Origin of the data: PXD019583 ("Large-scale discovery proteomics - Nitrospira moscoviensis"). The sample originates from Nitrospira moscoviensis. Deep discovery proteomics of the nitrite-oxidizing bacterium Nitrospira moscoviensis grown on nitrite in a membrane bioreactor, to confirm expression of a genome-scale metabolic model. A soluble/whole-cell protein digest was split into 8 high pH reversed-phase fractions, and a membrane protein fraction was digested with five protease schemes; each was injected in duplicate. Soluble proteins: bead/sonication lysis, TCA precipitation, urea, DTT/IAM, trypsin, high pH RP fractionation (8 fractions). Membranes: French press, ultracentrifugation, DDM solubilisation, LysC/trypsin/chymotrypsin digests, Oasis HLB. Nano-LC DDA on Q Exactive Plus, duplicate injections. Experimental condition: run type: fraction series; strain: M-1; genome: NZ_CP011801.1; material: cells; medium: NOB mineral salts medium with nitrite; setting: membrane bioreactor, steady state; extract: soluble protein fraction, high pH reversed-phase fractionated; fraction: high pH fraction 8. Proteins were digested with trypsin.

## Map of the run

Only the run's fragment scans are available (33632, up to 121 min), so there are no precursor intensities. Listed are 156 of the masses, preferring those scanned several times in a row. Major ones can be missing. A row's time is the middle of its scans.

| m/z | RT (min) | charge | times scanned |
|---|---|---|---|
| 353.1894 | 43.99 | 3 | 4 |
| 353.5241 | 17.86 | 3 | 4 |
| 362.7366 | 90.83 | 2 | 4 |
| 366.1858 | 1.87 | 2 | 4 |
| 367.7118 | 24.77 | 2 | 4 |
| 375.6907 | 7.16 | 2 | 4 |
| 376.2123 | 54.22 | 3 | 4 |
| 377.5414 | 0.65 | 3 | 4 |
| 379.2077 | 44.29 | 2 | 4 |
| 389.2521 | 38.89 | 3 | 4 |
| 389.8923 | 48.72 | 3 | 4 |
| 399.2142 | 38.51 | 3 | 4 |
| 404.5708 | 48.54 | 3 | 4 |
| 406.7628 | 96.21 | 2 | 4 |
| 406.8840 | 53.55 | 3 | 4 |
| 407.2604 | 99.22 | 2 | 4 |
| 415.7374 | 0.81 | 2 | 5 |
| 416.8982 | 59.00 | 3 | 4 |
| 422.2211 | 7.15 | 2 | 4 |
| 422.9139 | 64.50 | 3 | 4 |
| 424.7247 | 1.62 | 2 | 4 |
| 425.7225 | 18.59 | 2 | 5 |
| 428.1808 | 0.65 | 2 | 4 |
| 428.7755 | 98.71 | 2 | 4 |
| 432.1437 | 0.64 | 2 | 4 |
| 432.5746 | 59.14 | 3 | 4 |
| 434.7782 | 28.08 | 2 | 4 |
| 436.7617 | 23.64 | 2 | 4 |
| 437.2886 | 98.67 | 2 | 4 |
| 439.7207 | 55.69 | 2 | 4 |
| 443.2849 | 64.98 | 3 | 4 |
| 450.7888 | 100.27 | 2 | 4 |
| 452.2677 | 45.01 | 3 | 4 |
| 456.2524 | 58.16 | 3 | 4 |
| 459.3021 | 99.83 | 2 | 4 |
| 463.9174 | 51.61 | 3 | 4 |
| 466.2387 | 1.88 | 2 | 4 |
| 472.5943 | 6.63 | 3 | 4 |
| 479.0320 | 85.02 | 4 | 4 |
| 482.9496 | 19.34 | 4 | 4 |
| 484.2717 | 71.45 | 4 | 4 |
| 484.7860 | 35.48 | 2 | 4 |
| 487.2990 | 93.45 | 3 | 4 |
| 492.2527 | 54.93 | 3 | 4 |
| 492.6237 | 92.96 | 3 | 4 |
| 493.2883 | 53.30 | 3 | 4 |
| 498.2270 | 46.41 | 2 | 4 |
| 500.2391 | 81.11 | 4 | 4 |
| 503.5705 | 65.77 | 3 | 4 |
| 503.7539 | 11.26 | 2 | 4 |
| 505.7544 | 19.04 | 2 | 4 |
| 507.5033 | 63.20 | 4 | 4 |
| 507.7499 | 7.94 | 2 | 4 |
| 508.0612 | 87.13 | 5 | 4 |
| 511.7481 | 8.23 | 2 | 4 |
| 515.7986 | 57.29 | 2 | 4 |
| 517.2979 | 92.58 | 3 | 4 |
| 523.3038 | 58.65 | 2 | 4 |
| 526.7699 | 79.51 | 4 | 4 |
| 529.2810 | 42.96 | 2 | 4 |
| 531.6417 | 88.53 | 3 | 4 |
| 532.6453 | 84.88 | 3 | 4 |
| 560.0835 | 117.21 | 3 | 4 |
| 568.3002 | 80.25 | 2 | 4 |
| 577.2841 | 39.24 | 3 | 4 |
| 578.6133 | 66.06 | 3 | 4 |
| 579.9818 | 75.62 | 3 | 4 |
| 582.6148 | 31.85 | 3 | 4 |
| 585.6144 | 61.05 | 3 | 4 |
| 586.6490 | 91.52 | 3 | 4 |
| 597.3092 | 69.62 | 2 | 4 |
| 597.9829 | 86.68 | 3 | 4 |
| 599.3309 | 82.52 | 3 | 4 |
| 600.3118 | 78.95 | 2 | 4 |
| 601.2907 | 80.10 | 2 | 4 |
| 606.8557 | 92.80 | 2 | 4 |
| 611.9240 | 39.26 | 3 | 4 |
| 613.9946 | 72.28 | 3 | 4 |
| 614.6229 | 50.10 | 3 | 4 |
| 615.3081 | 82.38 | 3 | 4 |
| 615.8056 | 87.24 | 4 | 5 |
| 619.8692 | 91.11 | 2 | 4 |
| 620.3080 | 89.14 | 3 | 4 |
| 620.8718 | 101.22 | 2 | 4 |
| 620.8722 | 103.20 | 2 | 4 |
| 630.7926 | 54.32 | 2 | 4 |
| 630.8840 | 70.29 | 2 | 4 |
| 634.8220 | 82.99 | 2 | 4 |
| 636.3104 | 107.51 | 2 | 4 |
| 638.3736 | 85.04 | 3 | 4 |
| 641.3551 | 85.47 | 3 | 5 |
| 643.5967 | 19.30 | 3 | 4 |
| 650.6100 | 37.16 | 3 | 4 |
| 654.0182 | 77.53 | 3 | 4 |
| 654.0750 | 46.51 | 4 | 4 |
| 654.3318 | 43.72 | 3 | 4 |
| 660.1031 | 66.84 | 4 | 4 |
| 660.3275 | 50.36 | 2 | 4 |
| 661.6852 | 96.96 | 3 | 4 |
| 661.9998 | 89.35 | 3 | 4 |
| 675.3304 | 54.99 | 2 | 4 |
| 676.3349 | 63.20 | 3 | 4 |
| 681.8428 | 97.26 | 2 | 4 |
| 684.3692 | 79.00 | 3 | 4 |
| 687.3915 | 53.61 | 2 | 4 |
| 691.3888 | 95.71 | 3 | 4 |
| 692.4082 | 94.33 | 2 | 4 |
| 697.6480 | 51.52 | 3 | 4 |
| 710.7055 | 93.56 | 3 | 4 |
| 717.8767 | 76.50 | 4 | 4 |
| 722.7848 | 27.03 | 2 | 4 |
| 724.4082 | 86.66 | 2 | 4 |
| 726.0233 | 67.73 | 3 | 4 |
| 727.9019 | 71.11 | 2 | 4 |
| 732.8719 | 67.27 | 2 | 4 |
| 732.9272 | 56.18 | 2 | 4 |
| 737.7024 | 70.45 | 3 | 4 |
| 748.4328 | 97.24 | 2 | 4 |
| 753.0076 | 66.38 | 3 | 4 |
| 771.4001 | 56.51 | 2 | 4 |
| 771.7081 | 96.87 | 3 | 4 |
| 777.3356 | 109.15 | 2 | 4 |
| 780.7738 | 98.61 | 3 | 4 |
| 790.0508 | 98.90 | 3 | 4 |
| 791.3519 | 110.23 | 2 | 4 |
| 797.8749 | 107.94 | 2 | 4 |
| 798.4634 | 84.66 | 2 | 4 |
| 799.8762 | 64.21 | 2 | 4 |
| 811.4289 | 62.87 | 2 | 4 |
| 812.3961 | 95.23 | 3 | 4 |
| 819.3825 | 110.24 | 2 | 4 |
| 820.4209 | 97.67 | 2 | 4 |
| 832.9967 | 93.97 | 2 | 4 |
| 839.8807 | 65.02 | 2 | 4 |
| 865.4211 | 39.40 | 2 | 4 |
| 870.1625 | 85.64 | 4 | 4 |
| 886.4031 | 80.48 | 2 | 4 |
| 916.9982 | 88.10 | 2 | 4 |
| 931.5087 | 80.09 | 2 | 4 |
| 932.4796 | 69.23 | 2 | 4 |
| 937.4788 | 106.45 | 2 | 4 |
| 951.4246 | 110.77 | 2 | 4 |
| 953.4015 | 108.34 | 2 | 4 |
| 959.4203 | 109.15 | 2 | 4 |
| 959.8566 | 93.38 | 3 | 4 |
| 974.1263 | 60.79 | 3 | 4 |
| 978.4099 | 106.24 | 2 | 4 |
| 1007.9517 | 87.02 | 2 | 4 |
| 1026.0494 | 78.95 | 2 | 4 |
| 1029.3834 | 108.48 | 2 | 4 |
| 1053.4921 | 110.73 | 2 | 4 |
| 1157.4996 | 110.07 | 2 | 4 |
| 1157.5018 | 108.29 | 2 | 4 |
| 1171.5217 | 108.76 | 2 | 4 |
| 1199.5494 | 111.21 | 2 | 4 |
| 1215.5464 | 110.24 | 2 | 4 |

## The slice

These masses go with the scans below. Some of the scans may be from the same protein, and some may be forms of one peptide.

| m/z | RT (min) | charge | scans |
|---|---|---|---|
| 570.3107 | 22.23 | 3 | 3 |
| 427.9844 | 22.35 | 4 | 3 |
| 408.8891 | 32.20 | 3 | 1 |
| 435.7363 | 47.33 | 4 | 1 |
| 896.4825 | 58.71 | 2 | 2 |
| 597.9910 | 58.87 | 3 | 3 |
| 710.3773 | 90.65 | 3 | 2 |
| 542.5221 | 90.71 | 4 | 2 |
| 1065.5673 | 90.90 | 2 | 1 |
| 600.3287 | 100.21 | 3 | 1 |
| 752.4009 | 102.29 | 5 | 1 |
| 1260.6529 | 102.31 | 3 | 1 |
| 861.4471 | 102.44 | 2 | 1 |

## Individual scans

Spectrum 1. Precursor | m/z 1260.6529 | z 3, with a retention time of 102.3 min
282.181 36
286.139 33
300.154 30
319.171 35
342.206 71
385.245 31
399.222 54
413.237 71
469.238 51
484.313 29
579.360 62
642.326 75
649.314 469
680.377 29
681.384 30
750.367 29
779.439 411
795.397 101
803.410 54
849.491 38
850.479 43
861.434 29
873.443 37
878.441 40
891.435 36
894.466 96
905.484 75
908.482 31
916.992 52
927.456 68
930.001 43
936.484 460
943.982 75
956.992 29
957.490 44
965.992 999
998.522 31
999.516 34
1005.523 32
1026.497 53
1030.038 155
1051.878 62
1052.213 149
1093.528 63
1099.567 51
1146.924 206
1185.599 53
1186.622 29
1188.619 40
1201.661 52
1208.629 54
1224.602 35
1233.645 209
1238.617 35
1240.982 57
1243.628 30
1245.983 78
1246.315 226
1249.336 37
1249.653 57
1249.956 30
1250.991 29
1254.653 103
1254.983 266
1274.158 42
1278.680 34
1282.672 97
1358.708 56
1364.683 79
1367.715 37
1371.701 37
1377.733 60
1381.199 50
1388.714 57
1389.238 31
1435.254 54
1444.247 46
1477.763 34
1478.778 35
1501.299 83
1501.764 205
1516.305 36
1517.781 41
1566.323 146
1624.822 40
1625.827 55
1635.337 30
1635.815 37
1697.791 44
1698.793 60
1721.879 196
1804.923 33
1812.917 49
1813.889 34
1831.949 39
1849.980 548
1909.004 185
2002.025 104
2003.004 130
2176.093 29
Assigned peaks: 319.171 [y3], 680.377 [y6], 779.439 [y7], 894.466 [y8], 1233.645 [y11], 1364.683 [y12], 1477.763 [y13], 1624.822 [y14], 1721.879 [y15], 861.434 [y15++], 1849.980 [y16], 1278.680 [y22++], 1377.733 [y24++], 1566.323 [y27++], 1146.924 [y30+++], 342.206 [b3], 413.237 [b4], 649.314 [b6], 750.367 [b7], 1026.497 [b9], 1224.602 [b11], 803.410 [b14++], 908.482 [b16++], 965.992 [b17++], 1030.038 [b18++], 1208.629 [b21++], 1274.158 [b22++], 1831.949 [y16-H2O], 916.992 [y16-NH3++], 1625.827 [y28-H2O++], 956.992 [b17-H2O++], 957.490 [b17-NH3++], 1435.254 [b25-NH3++], 385.245 [a4], 1254.653 [parent-H2O+++], 1254.983 [parent-NH3+++], 286.139 [int(DAV)], 300.154 [int(LDA)], 399.222 [int(LDAV)], 1478.778 [y13 isotope]
Possible sequences:
1) LLDAVDTYIPTPQRPIDKPFLMPIEDVFTISGR plus a sodium ion in place of a proton (+21.982 Da), site not determined | probable

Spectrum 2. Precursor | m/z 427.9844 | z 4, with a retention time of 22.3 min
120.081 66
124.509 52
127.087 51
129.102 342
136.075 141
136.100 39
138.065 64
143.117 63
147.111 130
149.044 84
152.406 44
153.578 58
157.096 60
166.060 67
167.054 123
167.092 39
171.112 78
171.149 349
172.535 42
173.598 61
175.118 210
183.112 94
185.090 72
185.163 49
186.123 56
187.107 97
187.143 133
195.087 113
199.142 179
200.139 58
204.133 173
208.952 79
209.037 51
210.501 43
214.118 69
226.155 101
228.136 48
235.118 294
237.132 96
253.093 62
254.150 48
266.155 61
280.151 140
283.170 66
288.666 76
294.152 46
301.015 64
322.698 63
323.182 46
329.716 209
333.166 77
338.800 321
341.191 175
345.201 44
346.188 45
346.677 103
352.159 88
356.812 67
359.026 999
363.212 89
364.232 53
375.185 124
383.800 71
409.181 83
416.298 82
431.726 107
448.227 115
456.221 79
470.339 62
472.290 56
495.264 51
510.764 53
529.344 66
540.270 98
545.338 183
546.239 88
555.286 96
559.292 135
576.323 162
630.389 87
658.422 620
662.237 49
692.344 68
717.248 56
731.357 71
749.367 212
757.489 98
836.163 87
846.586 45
Assigned peaks: 147.111 [y1], 204.133 [y2], 341.191 [y3], 456.221 [y4], 555.286 [y5], 692.344 [y6], 346.677 [y6++], 749.367 [y7], 375.185 [y7++], 431.726 [y8++], 510.764 [y10++], 495.264 [y14+++], 226.155 [b2], 363.212 [b3], 576.323 [b5], 288.666 [b5++], 129.102 [y1-H2O], 186.123 [y2-H2O], 187.107 [y2-NH3], 323.182 [y3-H2O], 731.357 [y7-H2O], 345.201 [b3-H2O], 346.188 [b3-NH3], 173.598 [b3-NH3++], 559.292 [b5-NH3], 280.151 [b5-NH3++], 352.159 [int(HVD)], 409.181 [int(GHVD)], 448.227 [int(PHVN)]
Possible sequences:
1) KPHVNIGTIGHVDHGK | secure

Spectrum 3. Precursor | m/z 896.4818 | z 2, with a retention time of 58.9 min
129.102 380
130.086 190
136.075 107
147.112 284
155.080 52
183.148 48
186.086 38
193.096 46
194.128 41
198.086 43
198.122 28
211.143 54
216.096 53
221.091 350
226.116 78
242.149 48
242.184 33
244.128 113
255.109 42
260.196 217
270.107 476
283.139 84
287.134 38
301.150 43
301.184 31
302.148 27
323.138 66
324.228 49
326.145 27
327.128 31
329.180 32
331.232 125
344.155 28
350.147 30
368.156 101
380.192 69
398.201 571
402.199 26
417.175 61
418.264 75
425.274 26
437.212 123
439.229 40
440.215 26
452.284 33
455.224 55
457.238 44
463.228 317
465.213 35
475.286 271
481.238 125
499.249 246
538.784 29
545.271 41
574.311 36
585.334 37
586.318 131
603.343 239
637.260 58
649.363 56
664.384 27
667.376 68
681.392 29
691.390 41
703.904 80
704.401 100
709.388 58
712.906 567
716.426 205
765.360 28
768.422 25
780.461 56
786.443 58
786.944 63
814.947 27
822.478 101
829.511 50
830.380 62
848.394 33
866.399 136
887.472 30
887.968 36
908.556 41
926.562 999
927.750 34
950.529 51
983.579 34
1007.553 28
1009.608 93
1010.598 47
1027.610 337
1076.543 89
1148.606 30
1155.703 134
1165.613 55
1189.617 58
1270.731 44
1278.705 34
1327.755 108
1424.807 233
Assigned peaks: 147.112 [y1], 260.196 [y2], 331.232 [y3], 418.264 [y4], 475.286 [y5], 603.343 [y6], 716.426 [y7], 829.511 [y8], 926.562 [y9], 1027.610 [y10], 1155.703 [y11], 1270.731 [y12], 1327.755 [y13], 664.384 [y13++], 1424.807 [y14], 712.906 [y14++], 786.443 [y15++], 814.947 [y16++], 221.091 [b2], 368.156 [b3], 465.213 [b4], 637.260 [b6], 765.360 [b7], 866.399 [b8], 1076.543 [b10], 1189.617 [b11], 129.102 [y1-H2O], 130.086 [y1-NH3], 242.184 [y2-H2O], 585.334 [y6-H2O], 586.318 [y6-NH3], 908.556 [y9-H2O], 1009.608 [y10-H2O], 703.904 [y14-H2O++], 350.147 [b3-H2O], 848.394 [b8-H2O], 193.096 [a2], 887.472 [parent-H2O++], 887.968 [parent-NH3++], 155.080 [int(PG)], 183.148 [int(PI-CO)], 186.086 [int(QG)], 198.086 [int(GSA-H2O)], 211.143 [int(PI)], 216.096 [int(GSA)], 242.149 [int(IQ)], 244.128 [int(DK)], 270.107 [int(PGD)], 301.150 [int(GDK)], 302.148 [int(GFP)], 324.228 [int(PII)], 329.180 [int(GSAL)], 344.155 [int(QGSA)], 398.201 [int(PGDK)], 402.199 [int(GDKT)], 417.175 [int(FPGD)], 425.274 [int(TPII)], 452.284 [int(PIIQ)], 499.249 [int(PGDKT)], 136.075 [imm. Y], 704.401 [y14-H2O++ isotope], 786.944 [y15++ isotope]
Possible sequences:
1) YGFPGDKTPIIQGSALK | secure

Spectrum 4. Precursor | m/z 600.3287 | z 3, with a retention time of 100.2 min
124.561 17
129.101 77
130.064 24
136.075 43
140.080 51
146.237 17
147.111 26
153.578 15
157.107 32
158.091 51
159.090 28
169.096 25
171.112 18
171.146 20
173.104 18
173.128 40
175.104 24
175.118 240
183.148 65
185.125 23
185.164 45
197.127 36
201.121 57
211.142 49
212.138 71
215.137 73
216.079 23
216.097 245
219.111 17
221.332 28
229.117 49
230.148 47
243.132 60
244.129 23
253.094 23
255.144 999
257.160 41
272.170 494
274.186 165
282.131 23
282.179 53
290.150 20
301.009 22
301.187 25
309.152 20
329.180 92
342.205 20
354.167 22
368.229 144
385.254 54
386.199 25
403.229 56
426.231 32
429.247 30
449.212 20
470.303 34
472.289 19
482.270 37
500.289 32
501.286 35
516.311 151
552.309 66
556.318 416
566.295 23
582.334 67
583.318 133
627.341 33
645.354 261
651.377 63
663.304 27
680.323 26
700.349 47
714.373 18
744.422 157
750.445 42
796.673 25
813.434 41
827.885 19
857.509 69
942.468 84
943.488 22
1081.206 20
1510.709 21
Assigned peaks: 175.118 [y1], 274.186 [y2], 403.229 [y3], 516.311 [y4], 645.354 [y5], 744.422 [y6], 857.509 [y7], 700.349 [b6], 813.434 [b7], 942.468 [b8], 157.107 [y1-H2O], 158.091 [y1-NH3], 257.160 [y2-NH3], 386.199 [y3-NH3], 627.341 [y5-H2O]
Possible sequences:
1) VDDKELLELVELEVR | secure
Probable co-eluting peptide: QSLHDVIQEVVTLYR (3+, m/z 600.66): 216.097 [b2], 329.180 [b3], 552.309 [y4], 651.377 [y5], 750.445 [y6]

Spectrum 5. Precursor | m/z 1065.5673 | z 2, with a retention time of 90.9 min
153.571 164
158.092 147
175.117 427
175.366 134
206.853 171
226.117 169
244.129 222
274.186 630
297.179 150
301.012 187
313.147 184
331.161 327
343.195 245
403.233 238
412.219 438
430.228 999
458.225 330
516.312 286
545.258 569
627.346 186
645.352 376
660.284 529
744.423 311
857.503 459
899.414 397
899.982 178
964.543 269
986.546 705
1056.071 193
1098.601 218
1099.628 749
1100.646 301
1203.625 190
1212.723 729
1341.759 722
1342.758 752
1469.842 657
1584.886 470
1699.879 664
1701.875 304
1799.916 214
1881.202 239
Assigned peaks: 175.117 [y1], 274.186 [y2], 403.233 [y3], 516.312 [y4], 645.352 [y5], 744.423 [y6], 857.503 [y7], 986.546 [y8], 1099.628 [y9], 1212.723 [y10], 1341.759 [y11], 1469.842 [y12], 1584.886 [y13], 1699.879 [y14], 899.982 [y15++], 331.161 [b3], 430.228 [b4], 545.258 [b5], 660.284 [b6], 158.092 [y1-NH3], 627.346 [y5-H2O], 313.147 [b3-H2O], 412.219 [b4-H2O], 899.414 [b8-H2O], 1056.071 [parent-H2O++], 244.129 [int(DK)], 343.195 [int(DKV)], 458.225 [int(DKVD)], 1342.758 [y11 isotope]
Possible sequences:
1) SDKVDDKELLELVELEVR picked at isotope +1 | secure

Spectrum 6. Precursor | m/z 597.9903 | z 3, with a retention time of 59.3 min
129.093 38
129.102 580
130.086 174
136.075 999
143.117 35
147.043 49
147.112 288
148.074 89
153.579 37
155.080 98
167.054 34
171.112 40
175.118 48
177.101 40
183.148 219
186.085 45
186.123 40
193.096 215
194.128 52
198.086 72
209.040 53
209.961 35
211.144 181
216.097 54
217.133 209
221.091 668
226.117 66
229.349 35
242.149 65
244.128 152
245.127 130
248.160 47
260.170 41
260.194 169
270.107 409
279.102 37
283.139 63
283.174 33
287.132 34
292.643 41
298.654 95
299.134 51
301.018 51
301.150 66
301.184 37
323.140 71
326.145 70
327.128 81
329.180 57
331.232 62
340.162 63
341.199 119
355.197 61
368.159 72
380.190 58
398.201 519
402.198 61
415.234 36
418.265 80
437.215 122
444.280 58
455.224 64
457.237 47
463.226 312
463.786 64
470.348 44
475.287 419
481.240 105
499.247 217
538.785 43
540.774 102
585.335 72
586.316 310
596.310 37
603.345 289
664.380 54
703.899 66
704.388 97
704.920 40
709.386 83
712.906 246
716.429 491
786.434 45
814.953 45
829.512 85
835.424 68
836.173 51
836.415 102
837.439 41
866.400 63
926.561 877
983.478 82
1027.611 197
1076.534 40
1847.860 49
The same neutral mass as scan 3, in a different charge state and at about the same time. Shared peaks include scan 3's y7, y8, y9, y10, y13++, y14++, y15++ and y16++.
Assigned peaks: 147.112 [y1], 260.194 [y2], 331.232 [y3], 418.265 [y4], 475.287 [y5], 603.345 [y6], 716.429 [y7], 829.512 [y8], 926.561 [y9], 463.786 [y9++], 1027.611 [y10], 664.380 [y13++], 712.906 [y14++], 786.434 [y15++], 814.953 [y16++], 221.091 [b2], 368.159 [b3], 866.400 [b8], 1076.534 [b10], 129.102 [y1-H2O], 130.086 [y1-NH3], 585.335 [y6-H2O], 586.316 [y6-NH3], 703.899 [y14-H2O++], 704.388 [y14-NH3++], 193.096 [a2], 340.162 [a3], 155.080 [int(PG)], 183.148 [int(PI-CO)], 186.085 [int(QG)], 198.086 [int(GSA-H2O)], 211.144 [int(PI)], 216.097 [int(GSA)], 217.133 [int(FP-CO)], 242.149 [int(IQ)], 244.128 [int(DK)], 245.127 [int(FP)], 270.107 [int(PGD)], 301.150 [int(GDK)], 329.180 [int(GSAL)], 398.201 [int(PGDK)], 402.198 [int(GDKT)], 499.247 [int(PGDKT)], 136.075 [imm. Y]
Possible sequences:
1) YGFPGDKTPIIQGSALK | secure

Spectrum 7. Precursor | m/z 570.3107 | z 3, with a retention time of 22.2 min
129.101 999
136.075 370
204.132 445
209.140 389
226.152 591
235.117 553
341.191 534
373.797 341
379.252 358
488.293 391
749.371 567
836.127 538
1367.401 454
Same neutral mass as scan 2, at another charge and at about the same time. Shared peaks include that scan's b2, y2, y3 and y7.
Assigned peaks: 204.132 [y2], 341.191 [y3], 749.371 [y7], 226.152 [b2], 129.101 [y1-H2O]
Possible sequences:
1) KPHVNIGTIGHVDHGK | probable

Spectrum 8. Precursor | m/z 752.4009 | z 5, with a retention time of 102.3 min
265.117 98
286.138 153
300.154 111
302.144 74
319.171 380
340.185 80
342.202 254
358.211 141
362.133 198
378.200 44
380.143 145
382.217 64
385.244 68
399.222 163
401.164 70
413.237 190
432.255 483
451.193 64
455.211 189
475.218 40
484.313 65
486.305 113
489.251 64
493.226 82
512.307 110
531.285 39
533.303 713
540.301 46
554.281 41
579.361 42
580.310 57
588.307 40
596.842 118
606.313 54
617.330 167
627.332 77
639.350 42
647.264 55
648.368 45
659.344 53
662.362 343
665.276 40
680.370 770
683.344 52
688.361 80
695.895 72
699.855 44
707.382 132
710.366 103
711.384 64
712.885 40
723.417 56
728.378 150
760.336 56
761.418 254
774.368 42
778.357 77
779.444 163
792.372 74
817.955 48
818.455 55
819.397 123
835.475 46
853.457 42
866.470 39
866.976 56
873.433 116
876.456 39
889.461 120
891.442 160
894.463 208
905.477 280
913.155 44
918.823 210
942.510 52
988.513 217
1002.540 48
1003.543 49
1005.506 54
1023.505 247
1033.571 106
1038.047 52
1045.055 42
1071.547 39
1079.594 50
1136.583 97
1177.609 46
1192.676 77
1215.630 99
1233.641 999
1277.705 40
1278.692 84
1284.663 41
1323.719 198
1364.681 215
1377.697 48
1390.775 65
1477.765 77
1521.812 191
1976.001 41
Relative to scan 1, the neutral mass is about 21.97 Da lighter. The peaks in common include that scan's b4, y3, y6, y7, y8, y11, y12 and y13. Moved by the same mass: that scan's b6 to 627.332.
Assigned peaks: 319.171 [y3], 432.255 [y4], 533.303 [y5], 680.370 [y6], 779.444 [y7], 894.463 [y8], 1023.505 [y9], 1136.583 [y10], 1233.641 [y11], 617.330 [y11++], 1364.681 [y12], 1477.765 [y13], 918.823 [y24+++], 1215.630 [y32+++], 342.202 [b3], 413.237 [b4], 512.307 [b5], 627.332 [b6], 728.378 [b7], 891.442 [b8], 302.144 [y3-NH3], 662.362 [y6-H2O], 876.456 [y8-H2O], 710.366 [b7-H2O], 873.433 [b8-H2O], 385.244 [a4], 484.313 [a5], 265.117 [int(TY)], 286.138 [int(DAV)], 300.154 [int(LDA)], 340.185 [int(PIE)], 358.211 [int(PFL)], 362.133 [int(DTY-H2O)], 378.200 [int(TYI)], 380.143 [int(DTY)], 382.217 [int(PQR)], 399.222 [int(LDAV)], 401.164 [int(DAVD)], 455.211 [int(PIED)], 486.305 [int(KPFL)], 489.251 [int(PFLM)], 493.226 [int(DTYI)], 554.281 [int(PIEDV)], 707.382 [int(PQRPID)]
Possible sequences:
1) LLDAVDTYIPTPQRPIDKPFLMPIEDVFTISGR | secure

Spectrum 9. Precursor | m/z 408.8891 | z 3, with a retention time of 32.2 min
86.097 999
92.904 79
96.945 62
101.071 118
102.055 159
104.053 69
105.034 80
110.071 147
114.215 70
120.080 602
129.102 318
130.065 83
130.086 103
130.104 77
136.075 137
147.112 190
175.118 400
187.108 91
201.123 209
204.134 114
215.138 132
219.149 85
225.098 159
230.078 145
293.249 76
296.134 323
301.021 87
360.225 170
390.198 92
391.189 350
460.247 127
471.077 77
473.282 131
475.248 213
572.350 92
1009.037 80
Assigned peaks: 147.112 [y1], 360.225 [y4], 475.248 [y5], 225.098 [b2], 296.134 [b3], 129.102 [y1-H2O], 130.086 [y1-NH3], 230.078 [int(DGG)], 86.097 [imm. L/I], 102.055 [imm. E], 110.071 [imm. H], 130.104 [y1-H2O isotope]
Possible sequences:
1) SHALLEVDGGVK | probable

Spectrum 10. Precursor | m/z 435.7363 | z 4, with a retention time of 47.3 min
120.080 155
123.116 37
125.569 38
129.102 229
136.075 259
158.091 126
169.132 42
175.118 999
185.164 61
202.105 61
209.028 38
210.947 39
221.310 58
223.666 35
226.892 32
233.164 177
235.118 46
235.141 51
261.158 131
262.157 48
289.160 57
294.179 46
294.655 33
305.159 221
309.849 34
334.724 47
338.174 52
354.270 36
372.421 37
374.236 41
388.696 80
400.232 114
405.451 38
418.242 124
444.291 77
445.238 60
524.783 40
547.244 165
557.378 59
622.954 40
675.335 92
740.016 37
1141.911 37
Assigned peaks: 175.118 [y1], 289.160 [y3], 547.244 [y5], 675.335 [y6], 338.174 [y6++], 388.696 [y7++], 445.238 [y8++], 158.091 [y1-NH3], 524.783 [b9-NH3++], 120.080 [imm. F], 136.075 [imm. Y]
Possible sequences:
1) FKAEIYVLTKEEGGR | probable

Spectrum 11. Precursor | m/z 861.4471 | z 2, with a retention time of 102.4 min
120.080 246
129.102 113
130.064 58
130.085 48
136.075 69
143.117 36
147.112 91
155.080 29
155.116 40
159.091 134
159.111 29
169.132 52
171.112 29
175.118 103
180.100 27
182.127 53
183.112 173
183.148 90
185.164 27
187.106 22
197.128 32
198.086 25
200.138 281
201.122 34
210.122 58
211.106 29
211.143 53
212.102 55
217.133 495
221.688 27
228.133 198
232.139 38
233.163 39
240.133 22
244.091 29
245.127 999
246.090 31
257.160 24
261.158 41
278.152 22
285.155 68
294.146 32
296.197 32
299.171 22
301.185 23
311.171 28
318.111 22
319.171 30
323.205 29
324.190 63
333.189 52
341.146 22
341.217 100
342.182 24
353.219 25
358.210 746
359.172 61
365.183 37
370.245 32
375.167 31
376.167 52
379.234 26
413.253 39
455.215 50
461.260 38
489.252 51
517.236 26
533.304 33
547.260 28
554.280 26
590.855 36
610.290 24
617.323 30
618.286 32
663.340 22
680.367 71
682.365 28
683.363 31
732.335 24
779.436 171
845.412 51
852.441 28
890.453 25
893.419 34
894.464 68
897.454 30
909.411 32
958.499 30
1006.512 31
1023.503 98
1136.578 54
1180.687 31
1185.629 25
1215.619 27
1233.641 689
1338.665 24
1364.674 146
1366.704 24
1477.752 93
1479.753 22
Relative to scan 8, this peptide measures about 2036.09 Da lighter. Recurring here: that scan's y7, y8, y9, y10, y11, y11++, y12 and y13.
Assigned peaks: 175.118 [y1], 232.139 [y2], 319.171 [y3], 533.304 [y5], 680.367 [y6], 779.436 [y7], 894.464 [y8], 1023.503 [y9], 1136.578 [y10], 1233.641 [y11], 617.323 [y11++], 1364.674 [y12], 1477.752 [y13], 245.127 [b2], 358.210 [b3], 489.252 [b4], 663.340 [y6-NH3], 1215.619 [y11-H2O], 217.133 [a2], 852.441 [parent-H2O++], 183.112 [int(IS-H2O)], 183.148 [int(PI-CO)], 201.122 [int(IS)], 211.143 [int(PI)], 233.163 [int(FL-CO)], 261.158 [int(FL)], 342.182 [int(LMP)], 554.280 [int(PIEDV)], 120.080 [imm. F]
Possible sequences:
1) PFLMPIEDVFTISGR | secure

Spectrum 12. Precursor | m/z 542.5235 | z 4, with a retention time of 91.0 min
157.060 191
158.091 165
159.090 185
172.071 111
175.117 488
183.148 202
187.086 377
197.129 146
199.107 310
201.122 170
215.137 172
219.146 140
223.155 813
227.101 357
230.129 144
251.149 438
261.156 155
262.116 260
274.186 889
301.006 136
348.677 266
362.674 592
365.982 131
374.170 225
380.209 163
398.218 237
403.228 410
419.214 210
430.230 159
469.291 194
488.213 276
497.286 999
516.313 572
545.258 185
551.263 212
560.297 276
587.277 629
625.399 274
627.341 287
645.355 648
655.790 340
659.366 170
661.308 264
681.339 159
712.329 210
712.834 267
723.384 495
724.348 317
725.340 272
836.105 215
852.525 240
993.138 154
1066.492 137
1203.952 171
Compared with scan 4, this peptide measures about 368.10 Da heavier. Shared peaks include scan 4's y1, y2, y3, y4 and y5.
Assigned peaks: 175.117 [y1], 274.186 [y2], 403.228 [y3], 516.313 [y4], 645.355 [y5], 430.230 [b4], 545.258 [b5], 655.790 [b11++], 712.329 [b12++], 551.263 [b14+++], 158.091 [y1-NH3], 627.341 [y5-H2O], 712.834 [b12++ isotope]
Possible sequences:
1) SDKVDDKELLELVELEVR and a calcium ion in place of two protons (+37.947 Da), position not fixed by the fragments | probable

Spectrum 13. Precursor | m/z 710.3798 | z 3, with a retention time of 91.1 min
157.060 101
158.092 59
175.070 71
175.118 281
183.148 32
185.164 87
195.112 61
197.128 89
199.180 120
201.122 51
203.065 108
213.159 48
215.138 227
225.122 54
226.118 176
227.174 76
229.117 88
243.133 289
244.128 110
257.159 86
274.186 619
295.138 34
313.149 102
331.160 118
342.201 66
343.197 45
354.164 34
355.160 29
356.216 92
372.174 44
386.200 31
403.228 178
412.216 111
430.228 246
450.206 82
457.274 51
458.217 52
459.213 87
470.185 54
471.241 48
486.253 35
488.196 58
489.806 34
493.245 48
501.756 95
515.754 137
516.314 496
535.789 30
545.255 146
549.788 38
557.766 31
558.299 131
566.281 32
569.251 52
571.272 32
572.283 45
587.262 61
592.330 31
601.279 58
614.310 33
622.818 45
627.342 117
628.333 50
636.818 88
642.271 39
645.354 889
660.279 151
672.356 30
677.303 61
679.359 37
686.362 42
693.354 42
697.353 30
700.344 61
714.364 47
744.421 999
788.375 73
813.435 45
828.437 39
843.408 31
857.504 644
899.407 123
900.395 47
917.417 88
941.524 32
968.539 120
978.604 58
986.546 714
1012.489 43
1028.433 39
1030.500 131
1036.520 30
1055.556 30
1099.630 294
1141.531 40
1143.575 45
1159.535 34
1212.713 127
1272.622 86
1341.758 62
Against scan 12, this peptide measures about 37.95 Da lighter. Shared peaks include that scan's b4, b5, y1, y2, y3, y4 and y5. Shifted by that mass, divided by the ion's charge: scan 12's b11++ to 636.818, b12++ to 693.354.
Assigned peaks: 175.118 [y1], 274.186 [y2], 403.228 [y3], 516.314 [y4], 645.354 [y5], 744.421 [y6], 857.504 [y7], 986.546 [y8], 1099.630 [y9], 1212.713 [y10], 1341.758 [y11], 203.065 [b2], 331.160 [b3], 430.228 [b4], 545.255 [b5], 660.279 [b6], 788.375 [b7], 917.417 [b8], 459.213 [b8++], 1030.500 [b9], 515.754 [b9++], 1143.575 [b10], 1272.622 [b11], 636.818 [b11++], 693.354 [b12++], 158.092 [y1-NH3], 257.159 [y2-NH3], 386.200 [y3-NH3], 627.342 [y5-H2O], 628.333 [y5-NH3], 968.539 [y8-H2O], 313.149 [b3-H2O], 412.216 [b4-H2O], 642.271 [b6-H2O], 899.407 [b8-H2O], 900.395 [b8-NH3], 450.206 [b8-H2O++], 1012.489 [b9-H2O], 175.070 [a2], 185.164 [int(LV-CO)], 199.180 [int(LL-CO)], 201.122 [int(VE-CO)], 213.159 [int(LV)], 215.138 [int(EL-CO)], 225.122 [int(EL-H2O)], 227.174 [int(LL)], 229.117 [int(VE)], 243.133 [int(EL)], 244.128 [int(DK)], 342.201 [int(ELV)], 343.197 [int(DKV)], 354.164 [int(ELE-H2O)], 356.216 [int(ELL)], 372.174 [int(ELE)], 471.241 [int(ELVE)], 486.253 [int(DKEL)], 488.196 [int(DDKE)]
Possible sequences:
1) SDKVDDKELLELVELEVR | secure

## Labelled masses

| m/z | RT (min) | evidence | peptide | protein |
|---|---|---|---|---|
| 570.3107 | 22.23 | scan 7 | KPHVNIGTIGHVDHGK | tufB |
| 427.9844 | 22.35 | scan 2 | KPHVNIGTIGHVDHGK | tufB |
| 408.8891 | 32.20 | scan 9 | SHALLEVDGGVK | cbbE |
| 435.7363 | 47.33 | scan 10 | FKAEIYVLTKEEGGR | tufB |
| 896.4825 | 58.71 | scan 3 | YGFPGDKTPIIQGSALK | tufB |
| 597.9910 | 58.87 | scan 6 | YGFPGDKTPIIQGSALK | tufB |
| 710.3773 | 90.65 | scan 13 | SDKVDDKELLELVELEVR | tufB |
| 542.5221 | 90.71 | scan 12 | SDKVDDKELLELVELEVR + a calcium ion in place of two protons (+37.947 Da) (site open) | tufB |
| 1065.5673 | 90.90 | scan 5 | SDKVDDKELLELVELEVR picked at isotope +1 | tufB |
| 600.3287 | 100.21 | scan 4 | VDDKELLELVELEVR | tufB |
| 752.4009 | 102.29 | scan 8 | LLDAVDTYIPTPQRPIDKPFLMPIEDVFTISGR | tufB |
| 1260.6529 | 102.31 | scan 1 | LLDAVDTYIPTPQRPIDKPFLMPIEDVFTISGR and a sodium ion in place of a proton (+21.982 Da), position not fixed by the fragments | tufB |
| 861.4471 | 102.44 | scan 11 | PFLMPIEDVFTISGR | tufB |

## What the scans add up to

- Scans 1, 2, 3, 4, 5, 6, 7, 8, 10, 11, 12 and 13: 7 peptides of Elongation factor Tu (tufB, A0A0K2G9S8). These scans cover residues 10-25, 143-160, 166-182, 199-231 and 312-326 of its 401 residues.